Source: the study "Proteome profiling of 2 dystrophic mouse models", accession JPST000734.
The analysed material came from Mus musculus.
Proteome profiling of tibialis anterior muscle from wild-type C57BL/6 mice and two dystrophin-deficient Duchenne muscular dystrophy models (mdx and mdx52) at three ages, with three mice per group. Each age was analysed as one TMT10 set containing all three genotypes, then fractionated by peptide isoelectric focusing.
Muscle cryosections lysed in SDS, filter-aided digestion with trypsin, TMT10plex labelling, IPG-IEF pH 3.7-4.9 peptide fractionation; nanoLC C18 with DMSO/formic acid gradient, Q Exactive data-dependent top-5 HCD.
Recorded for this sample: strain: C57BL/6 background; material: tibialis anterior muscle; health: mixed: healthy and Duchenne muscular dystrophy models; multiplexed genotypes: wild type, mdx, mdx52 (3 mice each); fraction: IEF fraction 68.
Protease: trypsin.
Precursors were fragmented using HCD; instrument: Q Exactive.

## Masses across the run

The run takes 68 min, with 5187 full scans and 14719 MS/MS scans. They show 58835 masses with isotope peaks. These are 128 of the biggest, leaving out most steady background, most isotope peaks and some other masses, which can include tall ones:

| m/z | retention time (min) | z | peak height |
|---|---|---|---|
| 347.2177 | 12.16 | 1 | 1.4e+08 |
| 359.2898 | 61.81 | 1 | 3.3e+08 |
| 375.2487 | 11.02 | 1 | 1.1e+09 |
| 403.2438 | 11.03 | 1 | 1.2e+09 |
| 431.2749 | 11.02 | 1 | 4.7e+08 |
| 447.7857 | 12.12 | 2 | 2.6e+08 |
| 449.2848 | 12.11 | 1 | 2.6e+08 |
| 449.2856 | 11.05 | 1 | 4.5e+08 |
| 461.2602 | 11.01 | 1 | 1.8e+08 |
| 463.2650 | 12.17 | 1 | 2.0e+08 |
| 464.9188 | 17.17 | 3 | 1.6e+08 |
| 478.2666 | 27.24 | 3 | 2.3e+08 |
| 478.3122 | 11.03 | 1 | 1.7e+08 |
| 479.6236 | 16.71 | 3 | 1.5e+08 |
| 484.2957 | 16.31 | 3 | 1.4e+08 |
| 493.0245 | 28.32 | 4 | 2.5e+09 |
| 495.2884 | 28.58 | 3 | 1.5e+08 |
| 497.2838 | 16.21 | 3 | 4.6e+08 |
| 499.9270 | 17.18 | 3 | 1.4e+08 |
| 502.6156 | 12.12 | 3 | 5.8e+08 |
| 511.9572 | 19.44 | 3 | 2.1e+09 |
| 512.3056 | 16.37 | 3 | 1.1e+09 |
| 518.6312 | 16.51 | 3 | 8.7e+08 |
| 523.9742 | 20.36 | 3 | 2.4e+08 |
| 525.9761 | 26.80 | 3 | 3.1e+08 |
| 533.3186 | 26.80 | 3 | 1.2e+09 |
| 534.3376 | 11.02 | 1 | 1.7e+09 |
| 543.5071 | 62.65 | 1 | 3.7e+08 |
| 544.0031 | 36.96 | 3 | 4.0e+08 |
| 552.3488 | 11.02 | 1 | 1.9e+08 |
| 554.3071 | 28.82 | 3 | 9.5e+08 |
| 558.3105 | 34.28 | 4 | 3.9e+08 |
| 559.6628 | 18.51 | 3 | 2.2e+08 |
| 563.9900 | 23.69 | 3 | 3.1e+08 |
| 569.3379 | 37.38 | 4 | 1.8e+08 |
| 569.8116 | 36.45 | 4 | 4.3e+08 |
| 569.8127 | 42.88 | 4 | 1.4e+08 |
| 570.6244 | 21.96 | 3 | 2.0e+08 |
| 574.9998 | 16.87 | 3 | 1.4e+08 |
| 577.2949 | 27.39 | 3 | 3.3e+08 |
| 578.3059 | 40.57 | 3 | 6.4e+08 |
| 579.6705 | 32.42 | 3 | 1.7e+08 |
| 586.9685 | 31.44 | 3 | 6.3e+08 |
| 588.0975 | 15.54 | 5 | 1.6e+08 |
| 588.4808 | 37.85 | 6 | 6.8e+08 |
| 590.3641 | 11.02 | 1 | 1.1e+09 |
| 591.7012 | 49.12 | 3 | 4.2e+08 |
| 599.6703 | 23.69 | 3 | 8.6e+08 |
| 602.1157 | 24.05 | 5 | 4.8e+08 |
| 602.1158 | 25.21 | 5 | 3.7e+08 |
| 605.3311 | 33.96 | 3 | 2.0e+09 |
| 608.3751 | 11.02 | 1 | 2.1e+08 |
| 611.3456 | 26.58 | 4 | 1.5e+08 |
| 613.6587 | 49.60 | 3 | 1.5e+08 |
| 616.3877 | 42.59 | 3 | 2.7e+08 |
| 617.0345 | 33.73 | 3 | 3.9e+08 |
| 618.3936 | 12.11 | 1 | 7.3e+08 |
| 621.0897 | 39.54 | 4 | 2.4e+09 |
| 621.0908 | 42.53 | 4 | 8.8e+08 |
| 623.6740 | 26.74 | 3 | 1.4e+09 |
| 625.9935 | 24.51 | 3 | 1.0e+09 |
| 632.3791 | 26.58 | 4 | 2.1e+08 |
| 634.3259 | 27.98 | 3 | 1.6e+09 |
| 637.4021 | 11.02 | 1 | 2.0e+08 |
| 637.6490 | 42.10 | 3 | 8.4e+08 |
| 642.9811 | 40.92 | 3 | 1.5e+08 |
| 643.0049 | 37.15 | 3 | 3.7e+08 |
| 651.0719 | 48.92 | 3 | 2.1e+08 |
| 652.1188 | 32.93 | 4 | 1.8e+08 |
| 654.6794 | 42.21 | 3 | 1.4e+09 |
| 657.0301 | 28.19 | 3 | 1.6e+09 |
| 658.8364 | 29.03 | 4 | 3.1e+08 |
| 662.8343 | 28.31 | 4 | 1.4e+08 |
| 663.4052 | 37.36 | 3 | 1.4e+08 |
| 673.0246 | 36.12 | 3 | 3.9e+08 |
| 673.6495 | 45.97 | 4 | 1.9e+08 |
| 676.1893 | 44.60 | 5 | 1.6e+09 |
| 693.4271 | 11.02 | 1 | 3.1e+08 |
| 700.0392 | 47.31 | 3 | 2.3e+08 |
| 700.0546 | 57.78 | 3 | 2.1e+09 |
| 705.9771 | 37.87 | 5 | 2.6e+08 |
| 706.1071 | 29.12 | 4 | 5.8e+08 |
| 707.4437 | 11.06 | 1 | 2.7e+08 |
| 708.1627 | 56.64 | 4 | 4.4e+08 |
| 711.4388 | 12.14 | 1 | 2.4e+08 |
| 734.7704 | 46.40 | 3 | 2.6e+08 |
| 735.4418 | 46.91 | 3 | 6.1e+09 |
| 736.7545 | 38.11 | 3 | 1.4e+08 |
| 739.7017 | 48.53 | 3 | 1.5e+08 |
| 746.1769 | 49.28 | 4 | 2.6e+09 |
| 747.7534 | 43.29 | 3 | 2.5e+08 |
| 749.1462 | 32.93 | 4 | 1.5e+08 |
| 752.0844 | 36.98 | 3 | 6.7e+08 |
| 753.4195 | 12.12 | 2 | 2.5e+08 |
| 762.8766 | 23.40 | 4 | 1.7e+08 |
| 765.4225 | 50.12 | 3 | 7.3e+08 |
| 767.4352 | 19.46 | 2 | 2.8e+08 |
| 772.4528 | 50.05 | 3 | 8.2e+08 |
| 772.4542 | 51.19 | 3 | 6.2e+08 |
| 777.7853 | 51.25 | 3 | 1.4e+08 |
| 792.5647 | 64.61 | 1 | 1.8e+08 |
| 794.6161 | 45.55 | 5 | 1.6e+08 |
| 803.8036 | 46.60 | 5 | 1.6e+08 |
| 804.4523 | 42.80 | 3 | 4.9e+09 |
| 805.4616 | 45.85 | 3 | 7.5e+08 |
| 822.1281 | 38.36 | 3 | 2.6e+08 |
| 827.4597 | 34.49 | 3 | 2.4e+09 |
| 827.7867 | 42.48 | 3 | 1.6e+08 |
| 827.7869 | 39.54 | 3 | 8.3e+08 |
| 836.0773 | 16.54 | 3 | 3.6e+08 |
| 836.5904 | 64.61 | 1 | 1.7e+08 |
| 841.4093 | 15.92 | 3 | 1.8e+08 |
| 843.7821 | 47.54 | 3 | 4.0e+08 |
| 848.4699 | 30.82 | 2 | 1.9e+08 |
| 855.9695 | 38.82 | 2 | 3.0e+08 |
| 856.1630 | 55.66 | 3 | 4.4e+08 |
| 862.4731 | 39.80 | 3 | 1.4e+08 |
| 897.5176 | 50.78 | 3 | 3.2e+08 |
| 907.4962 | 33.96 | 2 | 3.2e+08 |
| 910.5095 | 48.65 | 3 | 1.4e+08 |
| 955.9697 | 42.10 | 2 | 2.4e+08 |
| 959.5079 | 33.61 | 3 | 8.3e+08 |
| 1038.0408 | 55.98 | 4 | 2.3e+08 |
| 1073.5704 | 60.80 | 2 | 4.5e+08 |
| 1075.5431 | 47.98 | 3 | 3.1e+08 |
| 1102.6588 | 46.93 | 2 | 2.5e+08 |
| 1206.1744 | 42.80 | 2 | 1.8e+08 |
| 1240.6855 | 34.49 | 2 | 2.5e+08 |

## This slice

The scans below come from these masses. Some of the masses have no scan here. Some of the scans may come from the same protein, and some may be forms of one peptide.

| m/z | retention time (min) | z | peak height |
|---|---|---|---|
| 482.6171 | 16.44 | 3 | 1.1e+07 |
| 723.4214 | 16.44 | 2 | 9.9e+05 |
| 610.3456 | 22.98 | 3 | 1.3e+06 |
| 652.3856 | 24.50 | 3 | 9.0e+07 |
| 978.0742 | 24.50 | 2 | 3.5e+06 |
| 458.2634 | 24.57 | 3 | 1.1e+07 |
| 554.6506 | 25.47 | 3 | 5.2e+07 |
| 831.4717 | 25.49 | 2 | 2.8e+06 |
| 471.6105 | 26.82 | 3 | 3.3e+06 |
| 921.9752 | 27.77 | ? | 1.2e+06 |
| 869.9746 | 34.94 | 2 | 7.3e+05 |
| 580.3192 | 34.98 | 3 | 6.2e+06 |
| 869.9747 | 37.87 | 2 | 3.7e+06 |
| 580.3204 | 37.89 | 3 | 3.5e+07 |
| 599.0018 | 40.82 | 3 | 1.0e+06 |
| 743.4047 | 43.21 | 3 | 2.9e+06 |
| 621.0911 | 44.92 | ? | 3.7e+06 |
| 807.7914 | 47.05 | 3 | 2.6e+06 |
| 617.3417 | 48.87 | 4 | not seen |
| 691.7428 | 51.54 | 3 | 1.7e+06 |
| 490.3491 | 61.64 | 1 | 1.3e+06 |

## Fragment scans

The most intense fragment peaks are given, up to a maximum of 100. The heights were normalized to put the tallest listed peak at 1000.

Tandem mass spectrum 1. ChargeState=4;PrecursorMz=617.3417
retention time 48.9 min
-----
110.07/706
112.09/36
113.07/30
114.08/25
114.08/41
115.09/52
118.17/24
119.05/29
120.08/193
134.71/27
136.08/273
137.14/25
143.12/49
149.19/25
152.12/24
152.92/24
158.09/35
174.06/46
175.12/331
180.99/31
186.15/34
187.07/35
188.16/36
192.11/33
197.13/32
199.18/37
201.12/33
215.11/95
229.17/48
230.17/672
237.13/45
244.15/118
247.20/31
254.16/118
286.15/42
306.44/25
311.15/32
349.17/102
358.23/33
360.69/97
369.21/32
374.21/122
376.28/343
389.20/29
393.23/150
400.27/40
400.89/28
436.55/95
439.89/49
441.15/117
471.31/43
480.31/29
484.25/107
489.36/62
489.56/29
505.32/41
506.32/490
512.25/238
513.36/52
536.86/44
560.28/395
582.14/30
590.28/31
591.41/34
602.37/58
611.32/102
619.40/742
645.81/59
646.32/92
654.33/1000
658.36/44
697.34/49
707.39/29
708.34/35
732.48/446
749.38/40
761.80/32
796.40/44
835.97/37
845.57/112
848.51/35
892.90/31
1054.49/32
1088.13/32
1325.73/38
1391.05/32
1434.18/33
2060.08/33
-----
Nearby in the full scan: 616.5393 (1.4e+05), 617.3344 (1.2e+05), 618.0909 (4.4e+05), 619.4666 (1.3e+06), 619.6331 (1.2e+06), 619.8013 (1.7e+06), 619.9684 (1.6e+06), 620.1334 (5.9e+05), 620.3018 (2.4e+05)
ID: [TMT6plex]-YLLLLAAGDPREEVHGEAQR
Confidence: very likely
Protein: Proteasome adapter and scaffold protein ECM29 (Ecpas, Q6PDI5)
Peaks accounted for:
175.12 y1
374.21 y3
560.28 y5
697.34 y6
349.17 y6²⁺
796.40 y7
1054.49 y9
654.33 y11²⁺
436.55 y11³⁺
393.23 b1
506.32 b2
619.40 b3
732.48 b4
845.57 b5
835.97 b13²⁺
158.09 y1-NH3
286.15 y2-NH3
645.81 y11-NH3²⁺
591.41 a3
187.07 internal GE
237.13 internal VH
254.16 internal PR
512.25 internal PREE
611.32 internal PREEV
110.07 H immonium
112.09 R-NH3 immonium
136.08 Y immonium
230.17 whole tag
646.32 y11-NH3²⁺ M+1

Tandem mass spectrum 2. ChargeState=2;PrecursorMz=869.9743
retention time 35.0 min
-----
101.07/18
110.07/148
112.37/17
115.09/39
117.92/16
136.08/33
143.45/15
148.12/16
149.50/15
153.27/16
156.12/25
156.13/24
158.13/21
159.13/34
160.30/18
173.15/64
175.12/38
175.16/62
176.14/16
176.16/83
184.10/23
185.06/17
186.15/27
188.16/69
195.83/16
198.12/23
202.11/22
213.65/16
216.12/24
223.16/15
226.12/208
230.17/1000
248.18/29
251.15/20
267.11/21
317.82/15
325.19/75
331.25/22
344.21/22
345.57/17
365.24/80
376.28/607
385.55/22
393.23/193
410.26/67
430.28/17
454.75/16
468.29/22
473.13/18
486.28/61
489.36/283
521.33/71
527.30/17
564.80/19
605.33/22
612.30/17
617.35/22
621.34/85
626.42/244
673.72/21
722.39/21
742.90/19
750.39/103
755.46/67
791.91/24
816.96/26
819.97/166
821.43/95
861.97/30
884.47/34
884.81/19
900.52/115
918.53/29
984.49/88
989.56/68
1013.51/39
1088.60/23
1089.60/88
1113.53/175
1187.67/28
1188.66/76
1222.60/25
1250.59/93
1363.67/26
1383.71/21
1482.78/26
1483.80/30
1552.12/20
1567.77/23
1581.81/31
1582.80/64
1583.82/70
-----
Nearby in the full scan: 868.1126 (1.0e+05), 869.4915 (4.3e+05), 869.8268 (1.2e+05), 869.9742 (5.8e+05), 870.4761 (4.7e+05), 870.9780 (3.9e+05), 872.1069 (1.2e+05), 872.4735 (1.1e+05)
ID: [TMT6plex]-YK[Succinyl]EAYEHIK[TMT6plex]
Confidence: very likely
Protein: Nebulin (Neb, A0A571BF58)
Peaks accounted for:
376.28 y1
489.36 y2
626.42 y3
755.46 y4
918.53 y5
989.56 y6
393.23 b1
621.34 b2
750.39 b3
821.43 b4
984.49 b5
1113.53 b6
1250.59 b7
1363.67 b8
900.52 y5-H2O
486.28 y6-H2O²⁺
365.24 a1
722.39 a3
1222.60 a7
223.16 internal HI-CO
251.15 internal HI
267.11 internal EH
110.07 H immonium
136.08 Y immonium
230.17 whole tag

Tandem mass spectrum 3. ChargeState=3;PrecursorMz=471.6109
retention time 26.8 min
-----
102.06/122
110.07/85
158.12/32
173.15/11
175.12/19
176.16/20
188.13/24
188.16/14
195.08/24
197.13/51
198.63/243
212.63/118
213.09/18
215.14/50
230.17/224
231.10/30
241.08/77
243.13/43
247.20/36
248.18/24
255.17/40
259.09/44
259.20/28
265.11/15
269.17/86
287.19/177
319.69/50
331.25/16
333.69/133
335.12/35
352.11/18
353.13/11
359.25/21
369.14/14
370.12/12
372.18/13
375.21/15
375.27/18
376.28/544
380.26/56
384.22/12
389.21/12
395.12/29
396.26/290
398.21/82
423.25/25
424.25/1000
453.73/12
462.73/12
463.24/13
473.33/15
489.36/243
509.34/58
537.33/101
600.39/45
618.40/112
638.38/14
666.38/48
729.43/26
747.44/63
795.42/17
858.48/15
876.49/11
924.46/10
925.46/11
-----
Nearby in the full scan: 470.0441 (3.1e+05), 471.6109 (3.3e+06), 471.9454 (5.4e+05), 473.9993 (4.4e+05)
ID: [TMT6plex]-GHLEEEIK[TMT6plex]
Confidence: near certain
Protein: Thyroid hormone receptor interactor 11 (Trip11, B2RY51)
Peaks accounted for:
376.28 y1
489.36 y2
618.40 y3
747.44 y4
876.49 y5
287.19 b1
424.25 b2
212.63 b2²⁺
537.33 b3
269.17 b3²⁺
666.38 b4
333.69 b4²⁺
795.42 b5
398.21 b5²⁺
924.46 b6
462.73 b6²⁺
359.25 y1-NH3
600.39 y3-H2O
729.43 y4-H2O
858.48 y5-H2O
389.21 b5-H2O²⁺
453.73 b6-H2O²⁺
259.20 a1
396.26 a2
509.34 a3
638.38 a4
215.14 internal LE-CO
231.10 internal EE-CO
241.08 internal EE-H2O
243.13 internal LE
259.09 internal EE
372.18 internal LEE
102.06 E immonium
110.07 H immonium
230.17 whole tag
463.24 b6²⁺ M+1
925.46 b6 M+1

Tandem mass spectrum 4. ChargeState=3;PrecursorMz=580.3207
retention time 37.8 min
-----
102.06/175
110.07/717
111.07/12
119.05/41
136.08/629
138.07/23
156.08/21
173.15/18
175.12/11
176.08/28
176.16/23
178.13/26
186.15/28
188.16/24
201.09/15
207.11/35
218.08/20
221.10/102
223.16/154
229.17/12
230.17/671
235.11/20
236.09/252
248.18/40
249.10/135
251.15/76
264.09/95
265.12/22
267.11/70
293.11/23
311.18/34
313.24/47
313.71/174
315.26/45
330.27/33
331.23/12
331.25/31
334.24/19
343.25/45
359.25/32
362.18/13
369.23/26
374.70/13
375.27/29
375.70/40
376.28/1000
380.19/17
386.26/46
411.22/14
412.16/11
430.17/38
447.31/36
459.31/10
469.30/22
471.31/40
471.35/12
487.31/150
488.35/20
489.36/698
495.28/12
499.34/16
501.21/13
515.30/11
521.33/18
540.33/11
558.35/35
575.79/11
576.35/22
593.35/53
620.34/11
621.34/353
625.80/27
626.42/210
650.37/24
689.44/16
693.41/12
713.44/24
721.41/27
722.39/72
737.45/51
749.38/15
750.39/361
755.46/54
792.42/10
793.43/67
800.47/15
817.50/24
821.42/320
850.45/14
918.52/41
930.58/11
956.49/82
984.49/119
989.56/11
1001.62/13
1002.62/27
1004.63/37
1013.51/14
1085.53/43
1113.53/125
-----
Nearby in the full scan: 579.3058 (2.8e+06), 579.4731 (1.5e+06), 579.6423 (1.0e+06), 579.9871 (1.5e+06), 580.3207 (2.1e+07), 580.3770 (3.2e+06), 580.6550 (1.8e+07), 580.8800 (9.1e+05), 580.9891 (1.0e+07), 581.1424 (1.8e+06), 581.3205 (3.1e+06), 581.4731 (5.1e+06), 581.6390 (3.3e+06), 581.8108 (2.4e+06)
The same neutral mass as scan 2, at another charge, but 3 min later. Recurring here: scan 2's b5, b6, y1, y2, y3, y4, y5 and y6.
ID: [TMT6plex]-YK[Succinyl]EAYEHIK[TMT6plex]
Confidence: very likely
Protein: Nebulin (Neb, A0A571BF58)
Peaks accounted for:
376.28 y1
489.36 y2
626.42 y3
313.71 y3²⁺
755.46 y4
918.52 y5
989.56 y6
495.28 y6²⁺
621.34 b2
311.18 b2²⁺
750.39 b3
375.70 b3²⁺
821.42 b4
411.22 b4²⁺
984.49 b5
1113.53 b6
625.80 b7²⁺
359.25 y1-NH3
471.35 y2-H2O
737.45 y4-H2O
369.23 y4-H2O²⁺
593.35 a2
722.39 a3
793.43 a4
956.49 a5
1085.53 a6
201.09 internal EA
207.11 internal AY-CO
223.16 internal HI-CO
235.11 internal AY
249.10 internal EH-H2O
251.15 internal HI
265.12 internal YE-CO
267.11 internal EH
293.11 internal YE
362.18 internal EHI-H2O
380.19 internal EHI
412.16 internal YEH-H2O
430.17 internal YEH
501.21 internal AYEH
102.06 E immonium
110.07 H immonium
136.08 Y immonium
230.17 whole tag

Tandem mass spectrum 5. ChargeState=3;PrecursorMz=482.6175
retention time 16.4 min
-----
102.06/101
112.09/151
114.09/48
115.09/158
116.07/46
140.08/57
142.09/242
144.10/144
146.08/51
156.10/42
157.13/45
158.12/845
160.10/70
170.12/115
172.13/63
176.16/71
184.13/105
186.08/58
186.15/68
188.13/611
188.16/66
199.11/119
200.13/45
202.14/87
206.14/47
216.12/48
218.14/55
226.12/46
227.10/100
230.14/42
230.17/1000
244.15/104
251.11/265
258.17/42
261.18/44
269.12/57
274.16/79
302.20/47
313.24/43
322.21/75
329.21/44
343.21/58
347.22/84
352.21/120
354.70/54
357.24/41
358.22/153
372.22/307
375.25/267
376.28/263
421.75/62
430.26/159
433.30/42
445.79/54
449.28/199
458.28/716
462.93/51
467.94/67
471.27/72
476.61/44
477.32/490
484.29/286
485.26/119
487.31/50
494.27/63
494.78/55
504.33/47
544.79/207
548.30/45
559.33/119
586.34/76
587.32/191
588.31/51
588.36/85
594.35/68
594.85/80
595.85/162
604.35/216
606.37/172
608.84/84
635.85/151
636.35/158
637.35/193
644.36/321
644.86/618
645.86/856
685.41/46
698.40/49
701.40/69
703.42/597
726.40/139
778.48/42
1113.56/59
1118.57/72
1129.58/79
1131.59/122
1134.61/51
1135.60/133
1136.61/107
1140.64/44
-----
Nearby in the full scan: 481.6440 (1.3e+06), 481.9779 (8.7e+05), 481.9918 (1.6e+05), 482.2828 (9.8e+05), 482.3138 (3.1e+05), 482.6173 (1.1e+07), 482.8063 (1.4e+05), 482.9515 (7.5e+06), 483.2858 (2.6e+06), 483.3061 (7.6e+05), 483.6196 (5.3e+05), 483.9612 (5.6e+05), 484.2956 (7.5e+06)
ID: [TMT6plex]-K[Succinyl]ERPETK[TMT6plex]
Confidence: very likely
Protein: Triadin (Trdn, E9Q9K5)
Peaks accounted for:
376.28 y1
477.32 y2
606.37 y3
703.42 y4
352.21 y4²⁺
430.26 y5²⁺
494.78 y6²⁺
458.28 b1
587.32 b2
372.22 b3²⁺
485.26 b5²⁺
685.41 y4-H2O
343.21 y4-H2O²⁺
421.75 y5-NH3²⁺
726.40 b3-NH3
559.33 a2
476.61 p-H2O³⁺
102.06 E immonium
112.09 R-NH3 immonium
230.17 whole tag

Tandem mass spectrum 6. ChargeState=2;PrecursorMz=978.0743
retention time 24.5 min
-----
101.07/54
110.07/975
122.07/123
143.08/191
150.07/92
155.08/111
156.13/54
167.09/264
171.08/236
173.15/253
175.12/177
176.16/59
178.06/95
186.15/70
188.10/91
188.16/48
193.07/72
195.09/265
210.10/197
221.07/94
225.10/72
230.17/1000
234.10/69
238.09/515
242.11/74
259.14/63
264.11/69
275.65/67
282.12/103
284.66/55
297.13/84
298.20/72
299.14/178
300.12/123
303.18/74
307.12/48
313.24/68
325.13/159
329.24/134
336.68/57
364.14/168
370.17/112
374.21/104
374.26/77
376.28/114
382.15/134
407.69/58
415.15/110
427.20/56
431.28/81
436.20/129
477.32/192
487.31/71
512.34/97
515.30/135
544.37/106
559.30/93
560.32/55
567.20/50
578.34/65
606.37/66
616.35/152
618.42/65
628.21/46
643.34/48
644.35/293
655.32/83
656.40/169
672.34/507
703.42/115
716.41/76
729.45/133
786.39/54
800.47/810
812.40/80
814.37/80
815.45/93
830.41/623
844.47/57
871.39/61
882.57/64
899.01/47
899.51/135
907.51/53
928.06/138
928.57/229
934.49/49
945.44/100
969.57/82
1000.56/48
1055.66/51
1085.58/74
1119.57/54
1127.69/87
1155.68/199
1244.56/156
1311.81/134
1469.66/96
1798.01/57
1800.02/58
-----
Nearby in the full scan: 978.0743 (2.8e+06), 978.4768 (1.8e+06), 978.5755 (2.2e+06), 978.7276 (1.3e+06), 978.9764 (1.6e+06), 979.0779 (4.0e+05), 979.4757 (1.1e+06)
ID: [TMT6plex]-GK[Succinyl]EPGK[TMT6plex]PPETK[TMT6plex]
Confidence: very likely
Protein: Triadin (Trdn, E9Q9K5)
Peaks accounted for:
376.28 y1
477.32 y2
606.37 y3
703.42 y4
800.47 y5
1311.81 y8
656.40 y8²⁺
515.30 b2
644.35 b3
1155.68 b6
578.34 b6²⁺
487.31 a2
616.35 a3
1127.69 a6
230.17 whole tag

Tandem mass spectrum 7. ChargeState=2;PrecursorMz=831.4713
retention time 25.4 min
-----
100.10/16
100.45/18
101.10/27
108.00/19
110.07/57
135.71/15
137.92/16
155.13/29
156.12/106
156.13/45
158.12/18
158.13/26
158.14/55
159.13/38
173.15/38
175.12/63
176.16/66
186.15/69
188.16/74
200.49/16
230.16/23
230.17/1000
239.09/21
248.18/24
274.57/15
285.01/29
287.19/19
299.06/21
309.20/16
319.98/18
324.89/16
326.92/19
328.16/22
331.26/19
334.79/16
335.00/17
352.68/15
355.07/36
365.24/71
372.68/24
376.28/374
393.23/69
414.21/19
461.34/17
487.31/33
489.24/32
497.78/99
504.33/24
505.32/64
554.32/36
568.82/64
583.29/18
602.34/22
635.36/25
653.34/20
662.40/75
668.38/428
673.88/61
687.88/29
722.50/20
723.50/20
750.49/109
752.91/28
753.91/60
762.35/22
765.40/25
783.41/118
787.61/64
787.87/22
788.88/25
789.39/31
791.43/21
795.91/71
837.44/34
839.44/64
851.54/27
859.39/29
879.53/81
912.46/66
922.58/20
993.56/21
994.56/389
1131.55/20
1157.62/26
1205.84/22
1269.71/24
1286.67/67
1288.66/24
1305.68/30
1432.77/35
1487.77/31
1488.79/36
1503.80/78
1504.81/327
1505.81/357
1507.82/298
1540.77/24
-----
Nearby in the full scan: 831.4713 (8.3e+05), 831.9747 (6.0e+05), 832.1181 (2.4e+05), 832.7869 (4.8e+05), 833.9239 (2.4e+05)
ID: [TMT6plex]-YK[TMT6plex]EDYEK[TMT6plex]
Confidence: near certain
Protein: Nebulin (Neb, A0A571BF58)
Peaks accounted for:
376.28 y1
505.32 y2
668.38 y3
783.41 y4
912.46 y5
1269.71 y6
635.36 y6²⁺
393.23 b1
750.49 b2
879.53 b3
994.56 b4
497.78 b4²⁺
1157.62 b5
1286.67 b6
487.31 y2-H2O
765.40 y4-H2O
365.24 a1
722.50 a2
851.54 a3
602.34 internal K[TMT6plex]ED
230.17 whole tag

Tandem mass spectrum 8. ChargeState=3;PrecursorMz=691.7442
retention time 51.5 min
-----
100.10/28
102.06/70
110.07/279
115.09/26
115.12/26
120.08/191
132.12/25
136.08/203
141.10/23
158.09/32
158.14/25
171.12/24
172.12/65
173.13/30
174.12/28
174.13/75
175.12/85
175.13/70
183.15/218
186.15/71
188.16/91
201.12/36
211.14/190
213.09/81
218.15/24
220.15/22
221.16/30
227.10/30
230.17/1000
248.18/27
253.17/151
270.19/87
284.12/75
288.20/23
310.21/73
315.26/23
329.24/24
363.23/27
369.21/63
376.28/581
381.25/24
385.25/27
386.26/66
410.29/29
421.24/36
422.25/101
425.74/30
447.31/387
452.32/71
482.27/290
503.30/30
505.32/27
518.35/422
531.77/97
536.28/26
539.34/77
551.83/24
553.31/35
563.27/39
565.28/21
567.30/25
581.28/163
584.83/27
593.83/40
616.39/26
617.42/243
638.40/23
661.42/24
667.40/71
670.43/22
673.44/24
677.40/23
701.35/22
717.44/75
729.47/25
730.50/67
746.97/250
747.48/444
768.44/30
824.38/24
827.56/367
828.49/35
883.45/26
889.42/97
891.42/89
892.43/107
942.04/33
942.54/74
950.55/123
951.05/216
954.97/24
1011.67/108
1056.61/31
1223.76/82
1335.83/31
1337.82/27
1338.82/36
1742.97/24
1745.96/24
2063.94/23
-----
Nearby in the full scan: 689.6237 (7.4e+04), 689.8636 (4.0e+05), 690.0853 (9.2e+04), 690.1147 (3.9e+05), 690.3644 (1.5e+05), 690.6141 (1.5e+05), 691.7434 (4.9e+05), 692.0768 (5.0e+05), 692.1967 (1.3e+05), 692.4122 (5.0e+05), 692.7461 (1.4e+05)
ID: no peptide assigned

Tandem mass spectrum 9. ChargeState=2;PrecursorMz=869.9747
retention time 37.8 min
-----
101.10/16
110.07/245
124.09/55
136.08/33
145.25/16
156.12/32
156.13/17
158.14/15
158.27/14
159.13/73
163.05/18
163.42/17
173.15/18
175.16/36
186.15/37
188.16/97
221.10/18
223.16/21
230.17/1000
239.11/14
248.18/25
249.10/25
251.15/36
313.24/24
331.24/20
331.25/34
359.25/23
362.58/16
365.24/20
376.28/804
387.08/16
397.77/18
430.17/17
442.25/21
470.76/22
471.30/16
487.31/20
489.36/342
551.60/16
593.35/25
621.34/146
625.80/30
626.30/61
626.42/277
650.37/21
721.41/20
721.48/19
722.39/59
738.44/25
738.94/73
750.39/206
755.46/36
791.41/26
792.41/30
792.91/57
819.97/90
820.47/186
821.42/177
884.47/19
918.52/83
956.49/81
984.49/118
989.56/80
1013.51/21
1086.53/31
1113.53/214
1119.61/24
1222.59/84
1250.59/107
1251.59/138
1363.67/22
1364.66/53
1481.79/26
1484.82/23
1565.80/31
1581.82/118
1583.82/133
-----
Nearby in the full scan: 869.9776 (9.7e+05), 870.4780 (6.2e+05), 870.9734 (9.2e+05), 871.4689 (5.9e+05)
The same precursor as scan 2, but 3 min later. Recurring here: scan 2's b7, b8, y1, y2, y3, y4, y5 and y6.
ID: [TMT6plex]-YK[Succinyl]EAYEHIK[TMT6plex]
Confidence: very likely
Protein: Nebulin (Neb, A0A571BF58)
Peaks accounted for:
376.28 y1
489.36 y2
626.42 y3
755.46 y4
918.52 y5
989.56 y6
621.34 b2
750.39 b3
821.42 b4
984.49 b5
1113.53 b6
1250.59 b7
625.80 b7²⁺
1363.67 b8
359.25 y1-NH3
738.44 y4-NH3
365.24 a1
593.35 a2
722.39 a3
956.49 a5
1222.59 a7
223.16 internal HI-CO
251.15 internal HI
430.17 internal YEH
110.07 H immonium
136.08 Y immonium
230.17 whole tag
1251.59 b7 M+1

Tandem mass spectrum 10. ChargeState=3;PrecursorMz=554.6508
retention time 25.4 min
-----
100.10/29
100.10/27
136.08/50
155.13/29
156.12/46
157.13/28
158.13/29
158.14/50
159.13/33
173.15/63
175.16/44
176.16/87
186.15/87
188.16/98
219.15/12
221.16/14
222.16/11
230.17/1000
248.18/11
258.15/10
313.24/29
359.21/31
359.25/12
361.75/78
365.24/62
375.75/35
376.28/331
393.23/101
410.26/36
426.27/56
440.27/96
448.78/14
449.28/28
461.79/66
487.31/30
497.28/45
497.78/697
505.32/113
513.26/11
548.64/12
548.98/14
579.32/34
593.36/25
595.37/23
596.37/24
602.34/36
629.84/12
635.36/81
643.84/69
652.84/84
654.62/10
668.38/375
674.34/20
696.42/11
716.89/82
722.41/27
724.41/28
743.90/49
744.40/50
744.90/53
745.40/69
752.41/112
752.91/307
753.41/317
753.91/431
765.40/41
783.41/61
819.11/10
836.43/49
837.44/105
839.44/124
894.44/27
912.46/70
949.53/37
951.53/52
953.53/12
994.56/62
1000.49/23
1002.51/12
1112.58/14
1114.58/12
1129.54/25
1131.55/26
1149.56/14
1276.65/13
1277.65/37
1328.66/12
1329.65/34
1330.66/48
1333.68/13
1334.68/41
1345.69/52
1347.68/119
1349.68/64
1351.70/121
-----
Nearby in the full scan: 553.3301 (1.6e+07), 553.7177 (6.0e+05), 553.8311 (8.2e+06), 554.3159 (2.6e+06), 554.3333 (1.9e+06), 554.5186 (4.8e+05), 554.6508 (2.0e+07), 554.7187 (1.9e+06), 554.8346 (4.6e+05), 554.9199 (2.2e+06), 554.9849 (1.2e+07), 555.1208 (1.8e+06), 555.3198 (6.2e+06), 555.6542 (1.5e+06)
The same neutral mass as scan 7, at another charge and at about the same time. The peaks in common include that scan's b4, b4²⁺, y1, y2, y3, y4, y5 and y6²⁺.
ID: [TMT6plex]-YK[TMT6plex]EDYEK[TMT6plex]
Confidence: near certain
Protein: Nebulin (Neb, A0A571BF58)
Peaks accounted for:
376.28 y1
505.32 y2
668.38 y3
783.41 y4
912.46 y5
635.36 y6²⁺
393.23 b1
375.75 b2²⁺
440.27 b3²⁺
994.56 b4
497.78 b4²⁺
579.32 b5²⁺
643.84 b6²⁺
359.25 y1-NH3
487.31 y2-H2O
765.40 y4-H2O
894.44 y5-H2O
365.24 a1
548.64 p-H2O³⁺
602.34 internal K[TMT6plex]ED
136.08 Y immonium
230.17 whole tag
548.98 p-H2O³⁺ M+1

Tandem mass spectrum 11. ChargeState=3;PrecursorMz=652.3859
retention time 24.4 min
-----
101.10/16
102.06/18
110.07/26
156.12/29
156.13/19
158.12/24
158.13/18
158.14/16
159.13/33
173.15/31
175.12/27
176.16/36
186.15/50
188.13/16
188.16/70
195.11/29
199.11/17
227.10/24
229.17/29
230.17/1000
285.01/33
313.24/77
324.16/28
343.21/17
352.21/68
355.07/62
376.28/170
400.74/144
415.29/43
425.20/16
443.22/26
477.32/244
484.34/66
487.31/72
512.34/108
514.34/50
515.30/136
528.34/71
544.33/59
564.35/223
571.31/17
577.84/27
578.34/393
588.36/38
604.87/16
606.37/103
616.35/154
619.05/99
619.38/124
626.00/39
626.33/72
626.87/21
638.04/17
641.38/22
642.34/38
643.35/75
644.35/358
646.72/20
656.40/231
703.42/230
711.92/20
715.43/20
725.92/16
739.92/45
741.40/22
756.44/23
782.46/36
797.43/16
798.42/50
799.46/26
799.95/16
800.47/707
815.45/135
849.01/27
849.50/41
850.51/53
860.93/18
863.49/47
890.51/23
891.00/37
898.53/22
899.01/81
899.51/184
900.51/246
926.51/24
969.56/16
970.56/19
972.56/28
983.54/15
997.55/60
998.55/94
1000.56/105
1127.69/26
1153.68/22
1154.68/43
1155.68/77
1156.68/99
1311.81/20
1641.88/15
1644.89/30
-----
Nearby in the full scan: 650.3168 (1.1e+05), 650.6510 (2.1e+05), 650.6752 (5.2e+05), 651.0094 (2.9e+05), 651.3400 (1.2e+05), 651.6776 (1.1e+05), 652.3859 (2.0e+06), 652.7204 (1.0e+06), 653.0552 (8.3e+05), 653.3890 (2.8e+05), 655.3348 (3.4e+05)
The same neutral mass as scan 6, at another charge and at about the same time. Shared peaks include that scan's b6²⁺, y1, y2, y3, y4, y5, y8 and y8²⁺.
ID: [TMT6plex]-GK[Succinyl]EPGK[TMT6plex]PPETK[TMT6plex]
Confidence: very likely
Protein: Triadin (Trdn, E9Q9K5)
Peaks accounted for:
376.28 y1
477.32 y2
606.37 y3
703.42 y4
352.21 y4²⁺
800.47 y5
400.74 y5²⁺
1311.81 y8
656.40 y8²⁺
515.30 b2
644.35 b3
741.40 b4
798.42 b5
1155.68 b6
578.34 b6²⁺
626.87 b7²⁺
739.92 b9²⁺
588.36 y3-H2O
343.21 y4-H2O²⁺
782.46 y5-H2O
711.92 y9-H2O²⁺
626.33 b3-H2O
487.31 a2
616.35 a3
1127.69 a6
195.11 internal PP
199.11 internal EP-CO
227.10 internal EP
324.16 internal PPE
415.29 internal GK[TMT6plex]
425.20 internal PPET
512.34 internal PGK[TMT6plex]
641.38 internal EPGK[TMT6plex]
102.06 E immonium
230.17 whole tag
1156.68 b6 M+1

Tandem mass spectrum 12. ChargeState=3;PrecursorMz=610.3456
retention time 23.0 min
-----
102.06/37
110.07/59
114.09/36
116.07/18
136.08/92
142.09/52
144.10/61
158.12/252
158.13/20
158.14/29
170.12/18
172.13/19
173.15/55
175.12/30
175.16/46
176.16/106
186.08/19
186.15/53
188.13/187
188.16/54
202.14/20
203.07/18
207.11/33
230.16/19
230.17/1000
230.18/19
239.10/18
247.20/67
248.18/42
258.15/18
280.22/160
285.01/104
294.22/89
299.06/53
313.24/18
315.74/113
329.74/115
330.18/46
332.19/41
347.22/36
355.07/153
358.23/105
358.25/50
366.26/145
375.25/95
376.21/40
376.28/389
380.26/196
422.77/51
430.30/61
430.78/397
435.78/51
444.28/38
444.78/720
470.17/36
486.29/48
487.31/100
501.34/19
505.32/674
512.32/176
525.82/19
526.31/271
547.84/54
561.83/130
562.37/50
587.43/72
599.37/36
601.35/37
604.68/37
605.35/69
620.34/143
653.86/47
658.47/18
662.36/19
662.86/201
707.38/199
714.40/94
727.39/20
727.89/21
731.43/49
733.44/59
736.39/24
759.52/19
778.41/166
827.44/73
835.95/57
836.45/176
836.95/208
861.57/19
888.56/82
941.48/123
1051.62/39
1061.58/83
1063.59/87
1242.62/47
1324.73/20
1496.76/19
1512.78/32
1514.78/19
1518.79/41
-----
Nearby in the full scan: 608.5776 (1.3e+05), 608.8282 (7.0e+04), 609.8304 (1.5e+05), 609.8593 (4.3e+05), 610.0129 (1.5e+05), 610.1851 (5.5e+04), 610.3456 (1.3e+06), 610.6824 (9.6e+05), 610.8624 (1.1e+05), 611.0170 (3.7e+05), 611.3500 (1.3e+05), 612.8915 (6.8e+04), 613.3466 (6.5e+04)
ID: [TMT6plex]-K[TMT6plex]ATEYASDQ[Deamidated]K[TMT6plex]
Confidence: near certain
Protein: Nebulin (Neb, A0A571BF58)
Peaks accounted for:
376.28 y1
505.32 y2
620.34 y3
707.38 y4
778.41 y5
941.48 y6
1242.62 y9
587.43 b1
294.22 b1²⁺
658.47 b2
329.74 b2²⁺
759.52 b3
380.26 b3²⁺
888.56 b4
444.78 b4²⁺
1051.62 b5
526.31 b5²⁺
561.83 b6²⁺
605.35 b7²⁺
662.86 b8²⁺
727.39 b9²⁺
487.31 y2-H2O
435.78 b4-H2O²⁺
653.86 b8-H2O²⁺
203.07 internal SD
102.06 E immonium
136.08 Y immonium
230.17 whole tag
727.89 b9²⁺ M+1

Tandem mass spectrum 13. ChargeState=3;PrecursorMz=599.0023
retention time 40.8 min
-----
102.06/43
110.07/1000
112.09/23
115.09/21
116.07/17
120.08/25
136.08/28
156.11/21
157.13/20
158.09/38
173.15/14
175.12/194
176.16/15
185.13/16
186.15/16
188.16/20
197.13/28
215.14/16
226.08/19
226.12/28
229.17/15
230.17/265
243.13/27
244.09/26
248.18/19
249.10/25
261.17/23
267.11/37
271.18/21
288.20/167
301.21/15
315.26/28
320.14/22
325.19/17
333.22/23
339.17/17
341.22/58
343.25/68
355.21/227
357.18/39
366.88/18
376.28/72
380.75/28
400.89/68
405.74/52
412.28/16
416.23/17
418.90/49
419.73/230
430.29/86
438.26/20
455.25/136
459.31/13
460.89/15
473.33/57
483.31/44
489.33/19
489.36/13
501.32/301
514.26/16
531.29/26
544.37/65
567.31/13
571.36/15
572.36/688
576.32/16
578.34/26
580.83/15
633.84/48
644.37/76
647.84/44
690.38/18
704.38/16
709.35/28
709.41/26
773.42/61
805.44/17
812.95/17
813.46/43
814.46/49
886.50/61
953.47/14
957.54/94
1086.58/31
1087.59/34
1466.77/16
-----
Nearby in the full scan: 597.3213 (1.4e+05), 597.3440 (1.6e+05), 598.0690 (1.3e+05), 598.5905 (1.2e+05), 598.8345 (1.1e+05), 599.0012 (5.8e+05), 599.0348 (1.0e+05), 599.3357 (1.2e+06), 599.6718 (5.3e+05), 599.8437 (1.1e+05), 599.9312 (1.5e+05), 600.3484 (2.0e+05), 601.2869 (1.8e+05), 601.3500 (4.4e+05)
ID: [TMT6plex]-ISAAHEALEINEIR
Confidence: near certain
Protein: Suppressor of tumorigenicity 7 protein (St7, Q99M96)
Peaks accounted for:
175.12 y1
288.20 y2
644.37 y5
773.42 y6
886.50 y7
957.54 y8
1086.58 y9
647.84 y11²⁺
343.25 b1
430.29 b2
501.32 b3
572.36 b4
355.21 b5²⁺
419.73 b6²⁺
455.25 b7²⁺
576.32 b9²⁺
158.09 y1-NH3
271.18 y2-NH3
514.26 y4-NH3
412.28 b2-H2O
483.31 b3-H2O
567.31 b9-H2O²⁺
315.26 a1
473.33 a3
544.37 a4
157.13 internal AL-CO
185.13 internal AL
215.14 internal LE-CO
226.08 internal NE-H2O
243.13 internal LE
244.09 internal NE
249.10 internal HE-H2O
267.11 internal HE
339.17 internal EIN-H2O
357.18 internal EIN
102.06 E immonium
110.07 H immonium
112.09 R-NH3 immonium
230.17 whole tag
1087.59 y9 M+1

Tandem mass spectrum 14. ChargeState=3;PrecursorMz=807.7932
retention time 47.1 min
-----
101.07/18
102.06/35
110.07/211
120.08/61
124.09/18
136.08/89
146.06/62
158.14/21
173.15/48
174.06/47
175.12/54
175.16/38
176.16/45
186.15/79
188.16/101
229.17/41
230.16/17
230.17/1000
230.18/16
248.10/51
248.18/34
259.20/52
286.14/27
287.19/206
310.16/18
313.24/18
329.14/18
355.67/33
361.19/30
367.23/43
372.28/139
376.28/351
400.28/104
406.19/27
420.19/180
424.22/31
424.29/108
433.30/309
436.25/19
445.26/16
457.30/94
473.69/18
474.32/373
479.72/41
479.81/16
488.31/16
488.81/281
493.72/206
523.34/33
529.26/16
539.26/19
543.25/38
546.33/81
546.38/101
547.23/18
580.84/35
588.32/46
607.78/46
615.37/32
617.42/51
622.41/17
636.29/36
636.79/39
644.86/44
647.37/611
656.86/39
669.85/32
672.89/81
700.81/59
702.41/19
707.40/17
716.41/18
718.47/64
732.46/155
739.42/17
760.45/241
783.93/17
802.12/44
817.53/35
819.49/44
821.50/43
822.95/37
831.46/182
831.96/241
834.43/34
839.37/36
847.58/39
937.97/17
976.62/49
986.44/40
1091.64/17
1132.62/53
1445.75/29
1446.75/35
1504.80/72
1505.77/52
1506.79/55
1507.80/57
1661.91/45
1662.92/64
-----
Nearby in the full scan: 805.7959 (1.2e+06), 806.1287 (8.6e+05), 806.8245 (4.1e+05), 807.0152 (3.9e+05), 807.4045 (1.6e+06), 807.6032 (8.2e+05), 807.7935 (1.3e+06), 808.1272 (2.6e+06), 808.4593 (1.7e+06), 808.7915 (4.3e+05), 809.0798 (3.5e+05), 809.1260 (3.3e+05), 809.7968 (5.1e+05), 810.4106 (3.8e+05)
ID: [TMT6plex]-GIGW[Trp->Kynurenin]IPSGSLEDEK[TMT6plex]NK[TMT6plex]
Confidence: very likely
Protein: Nebulin (Neb, A0A571BF58)
Peaks accounted for:
376.28 y1
847.58 y3
424.29 y3²⁺
976.62 y4
488.81 y4²⁺
1091.64 y5
546.33 y5²⁺
739.42 y9²⁺
1661.91 y11
831.46 y11²⁺
287.19 b1
400.28 b2
457.30 b3
647.37 b4
760.45 b5
1445.75 b12
479.81 y4-H2O²⁺
259.20 a1
372.28 a2
732.46 a5
802.12 p-NH3³⁺
329.14 internal PSGS
361.19 internal IGW[Trp->Kynurenin]
102.06 E immonium
230.17 whole tag
831.96 y11²⁺ M+1
1446.75 b12 M+1
1662.92 y11 M+1

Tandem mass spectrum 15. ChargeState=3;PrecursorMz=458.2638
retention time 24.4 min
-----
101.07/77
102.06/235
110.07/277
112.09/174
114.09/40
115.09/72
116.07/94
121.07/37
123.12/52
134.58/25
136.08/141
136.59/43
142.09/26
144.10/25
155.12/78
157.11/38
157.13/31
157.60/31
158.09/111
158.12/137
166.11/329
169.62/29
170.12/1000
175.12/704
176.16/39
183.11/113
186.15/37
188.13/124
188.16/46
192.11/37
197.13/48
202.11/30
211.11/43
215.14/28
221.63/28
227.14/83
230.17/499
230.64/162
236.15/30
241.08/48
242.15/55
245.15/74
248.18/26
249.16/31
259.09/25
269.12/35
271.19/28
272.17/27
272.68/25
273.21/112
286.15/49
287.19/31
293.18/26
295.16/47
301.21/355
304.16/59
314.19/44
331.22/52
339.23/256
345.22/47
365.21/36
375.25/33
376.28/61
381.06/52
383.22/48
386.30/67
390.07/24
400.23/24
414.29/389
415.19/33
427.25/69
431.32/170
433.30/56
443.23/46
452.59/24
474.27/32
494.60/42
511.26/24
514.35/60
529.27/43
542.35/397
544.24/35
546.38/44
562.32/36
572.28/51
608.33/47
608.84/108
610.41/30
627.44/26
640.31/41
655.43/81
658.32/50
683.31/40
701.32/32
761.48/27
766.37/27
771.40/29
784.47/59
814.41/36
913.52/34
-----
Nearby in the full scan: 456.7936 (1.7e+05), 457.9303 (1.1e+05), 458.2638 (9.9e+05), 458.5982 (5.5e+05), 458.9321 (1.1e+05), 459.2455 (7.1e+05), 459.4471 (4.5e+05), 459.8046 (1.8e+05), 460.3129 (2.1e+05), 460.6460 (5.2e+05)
ID: [TMT6plex]-ALQLEEERR
Confidence: near certain
Protein: Ezrin (Ezr, P26040)
Peaks accounted for:
175.12 y1
331.22 y2
166.11 y2²⁺
230.64 y3²⁺
295.16 y4²⁺
301.21 b1
414.29 b2
542.35 b3
655.43 b4
784.47 b5
913.52 b6
157.11 y1-H2O
158.09 y1-NH3
314.19 y2-NH3
157.60 y2-NH3²⁺
443.23 y3-NH3
221.63 y3-H2O²⁺
572.28 y4-NH3
286.15 y4-H2O²⁺
701.32 y5-NH3
814.41 y6-NH3
273.21 a1
386.30 a2
514.35 a3
627.44 a4
452.59 p-NH3³⁺
415.19 internal EER
544.24 internal EEER
101.07 Q immonium
102.06 E immonium
112.09 R-NH3 immonium
230.17 whole tag

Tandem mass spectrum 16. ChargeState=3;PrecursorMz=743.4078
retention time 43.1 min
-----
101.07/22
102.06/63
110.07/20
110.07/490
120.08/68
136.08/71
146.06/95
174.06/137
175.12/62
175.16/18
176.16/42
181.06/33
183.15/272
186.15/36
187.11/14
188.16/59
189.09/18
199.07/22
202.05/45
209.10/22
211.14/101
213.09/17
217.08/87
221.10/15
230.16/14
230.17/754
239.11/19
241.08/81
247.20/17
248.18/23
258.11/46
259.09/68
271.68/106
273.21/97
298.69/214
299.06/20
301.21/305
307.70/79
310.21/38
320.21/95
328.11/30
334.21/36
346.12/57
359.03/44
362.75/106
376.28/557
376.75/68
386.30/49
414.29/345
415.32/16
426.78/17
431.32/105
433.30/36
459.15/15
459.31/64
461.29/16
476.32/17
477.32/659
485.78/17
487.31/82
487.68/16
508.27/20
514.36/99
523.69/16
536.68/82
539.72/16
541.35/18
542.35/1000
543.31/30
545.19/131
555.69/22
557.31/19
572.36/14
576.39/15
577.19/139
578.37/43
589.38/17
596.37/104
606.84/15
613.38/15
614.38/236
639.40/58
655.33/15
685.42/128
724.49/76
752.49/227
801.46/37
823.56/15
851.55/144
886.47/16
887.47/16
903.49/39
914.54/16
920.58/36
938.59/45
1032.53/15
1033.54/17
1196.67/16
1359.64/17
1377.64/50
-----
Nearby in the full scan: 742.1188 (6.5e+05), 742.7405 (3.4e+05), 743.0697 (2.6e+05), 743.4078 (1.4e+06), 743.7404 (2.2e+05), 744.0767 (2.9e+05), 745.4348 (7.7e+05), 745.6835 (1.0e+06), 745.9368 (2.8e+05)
ID: [TMT6plex]-ALQPIVSEEEW[Dioxidation]AHTK[TMT6plex]
Confidence: very likely
Protein: Carnitine O-acetyltransferase (Crat, P47934)
Peaks accounted for:
376.28 y1
477.32 y2
614.38 y3
307.70 y3²⁺
685.42 y4
903.49 y5
1032.53 y6
1377.64 y9
301.21 b1
414.29 b2
542.35 b3
639.40 b4
752.49 b5
851.55 b6
938.59 b7
1196.67 b9
459.31 y2-H2O
230.16 y2-H2O²⁺
596.37 y3-H2O
298.69 y3-H2O²⁺
334.21 y4-H2O²⁺
886.47 y5-NH3
1359.64 y9-H2O
920.58 b7-H2O
273.21 a1
386.30 a2
514.36 a3
724.49 a5
823.56 a6
183.15 internal PI-CO
187.11 internal VS
189.09 internal SE-CO
199.07 internal SE-H2O
209.10 internal AH
211.14 internal PI
217.08 internal SE
221.10 internal HT-H2O
239.11 internal HT
241.08 internal EE-H2O
259.09 internal EE
310.21 internal PIV
328.11 internal SEE-H2O
346.12 internal SEE
655.33 internal PIVSEE
101.07 Q immonium
102.06 E immonium
110.07 H immonium
230.17 whole tag
887.47 y5-NH3 M+1
1033.54 y6 M+1

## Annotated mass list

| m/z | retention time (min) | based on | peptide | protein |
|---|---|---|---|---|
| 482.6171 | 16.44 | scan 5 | [TMT6plex]-K[Succinyl]ERPETK[TMT6plex] | Trdn |
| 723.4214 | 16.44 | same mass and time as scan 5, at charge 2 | [TMT6plex]-K[Succinyl]ERPETK[TMT6plex] | Trdn |
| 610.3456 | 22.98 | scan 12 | [TMT6plex]-K[TMT6plex]ATEYASDQ[Deamidated]K[TMT6plex] | Neb |
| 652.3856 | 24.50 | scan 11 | [TMT6plex]-GK[Succinyl]EPGK[TMT6plex]PPETK[TMT6plex] | Trdn |
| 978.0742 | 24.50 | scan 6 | [TMT6plex]-GK[Succinyl]EPGK[TMT6plex]PPETK[TMT6plex] | Trdn |
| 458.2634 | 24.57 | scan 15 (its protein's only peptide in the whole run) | [TMT6plex]-ALQLEEERR | Ezr (rests on one peptide) |
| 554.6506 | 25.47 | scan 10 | [TMT6plex]-YK[TMT6plex]EDYEK[TMT6plex] | Neb |
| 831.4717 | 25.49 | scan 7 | [TMT6plex]-YK[TMT6plex]EDYEK[TMT6plex] | Neb |
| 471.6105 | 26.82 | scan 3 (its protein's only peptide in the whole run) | [TMT6plex]-GHLEEEIK[TMT6plex] | Trip11 (rests on one peptide) |
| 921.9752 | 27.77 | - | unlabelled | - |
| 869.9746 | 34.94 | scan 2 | [TMT6plex]-YK[Succinyl]EAYEHIK[TMT6plex] | Neb |
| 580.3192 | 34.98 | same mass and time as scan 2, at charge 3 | [TMT6plex]-YK[Succinyl]EAYEHIK[TMT6plex] | Neb |
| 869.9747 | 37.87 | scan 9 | [TMT6plex]-YK[Succinyl]EAYEHIK[TMT6plex] | Neb |
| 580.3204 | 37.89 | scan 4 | [TMT6plex]-YK[Succinyl]EAYEHIK[TMT6plex] | Neb |
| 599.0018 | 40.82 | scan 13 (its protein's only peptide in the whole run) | [TMT6plex]-ISAAHEALEINEIR | St7 (rests on one peptide) |
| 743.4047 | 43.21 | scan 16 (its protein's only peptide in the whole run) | [TMT6plex]-ALQPIVSEEEW[Dioxidation]AHTK[TMT6plex] | Crat (rests on one peptide) |
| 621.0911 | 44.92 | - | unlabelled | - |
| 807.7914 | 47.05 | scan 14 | [TMT6plex]-GIGW[Trp->Kynurenin]IPSGSLEDEK[TMT6plex]NK[TMT6plex] | Neb |
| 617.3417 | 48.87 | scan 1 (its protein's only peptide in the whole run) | [TMT6plex]-YLLLLAAGDPREEVHGEAQR | Ecpas (rests on one peptide) |
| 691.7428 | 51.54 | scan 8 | unlabelled | - |
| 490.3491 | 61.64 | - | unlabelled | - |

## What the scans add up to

- Scans 2, 4, 7, 9, 10, 12 and 14: 4 peptides of Nebulin (Neb, A0A571BF58). These scans cover residues 272-278, 2189-2198, 2659-2674 and 5709-5717 of its 7523 residues.
- Scans 5, 6 and 11: 2 peptides of Triadin (Trdn, E9Q9K5). These scans cover residues 193-199 and 344-354 of its 693 residues.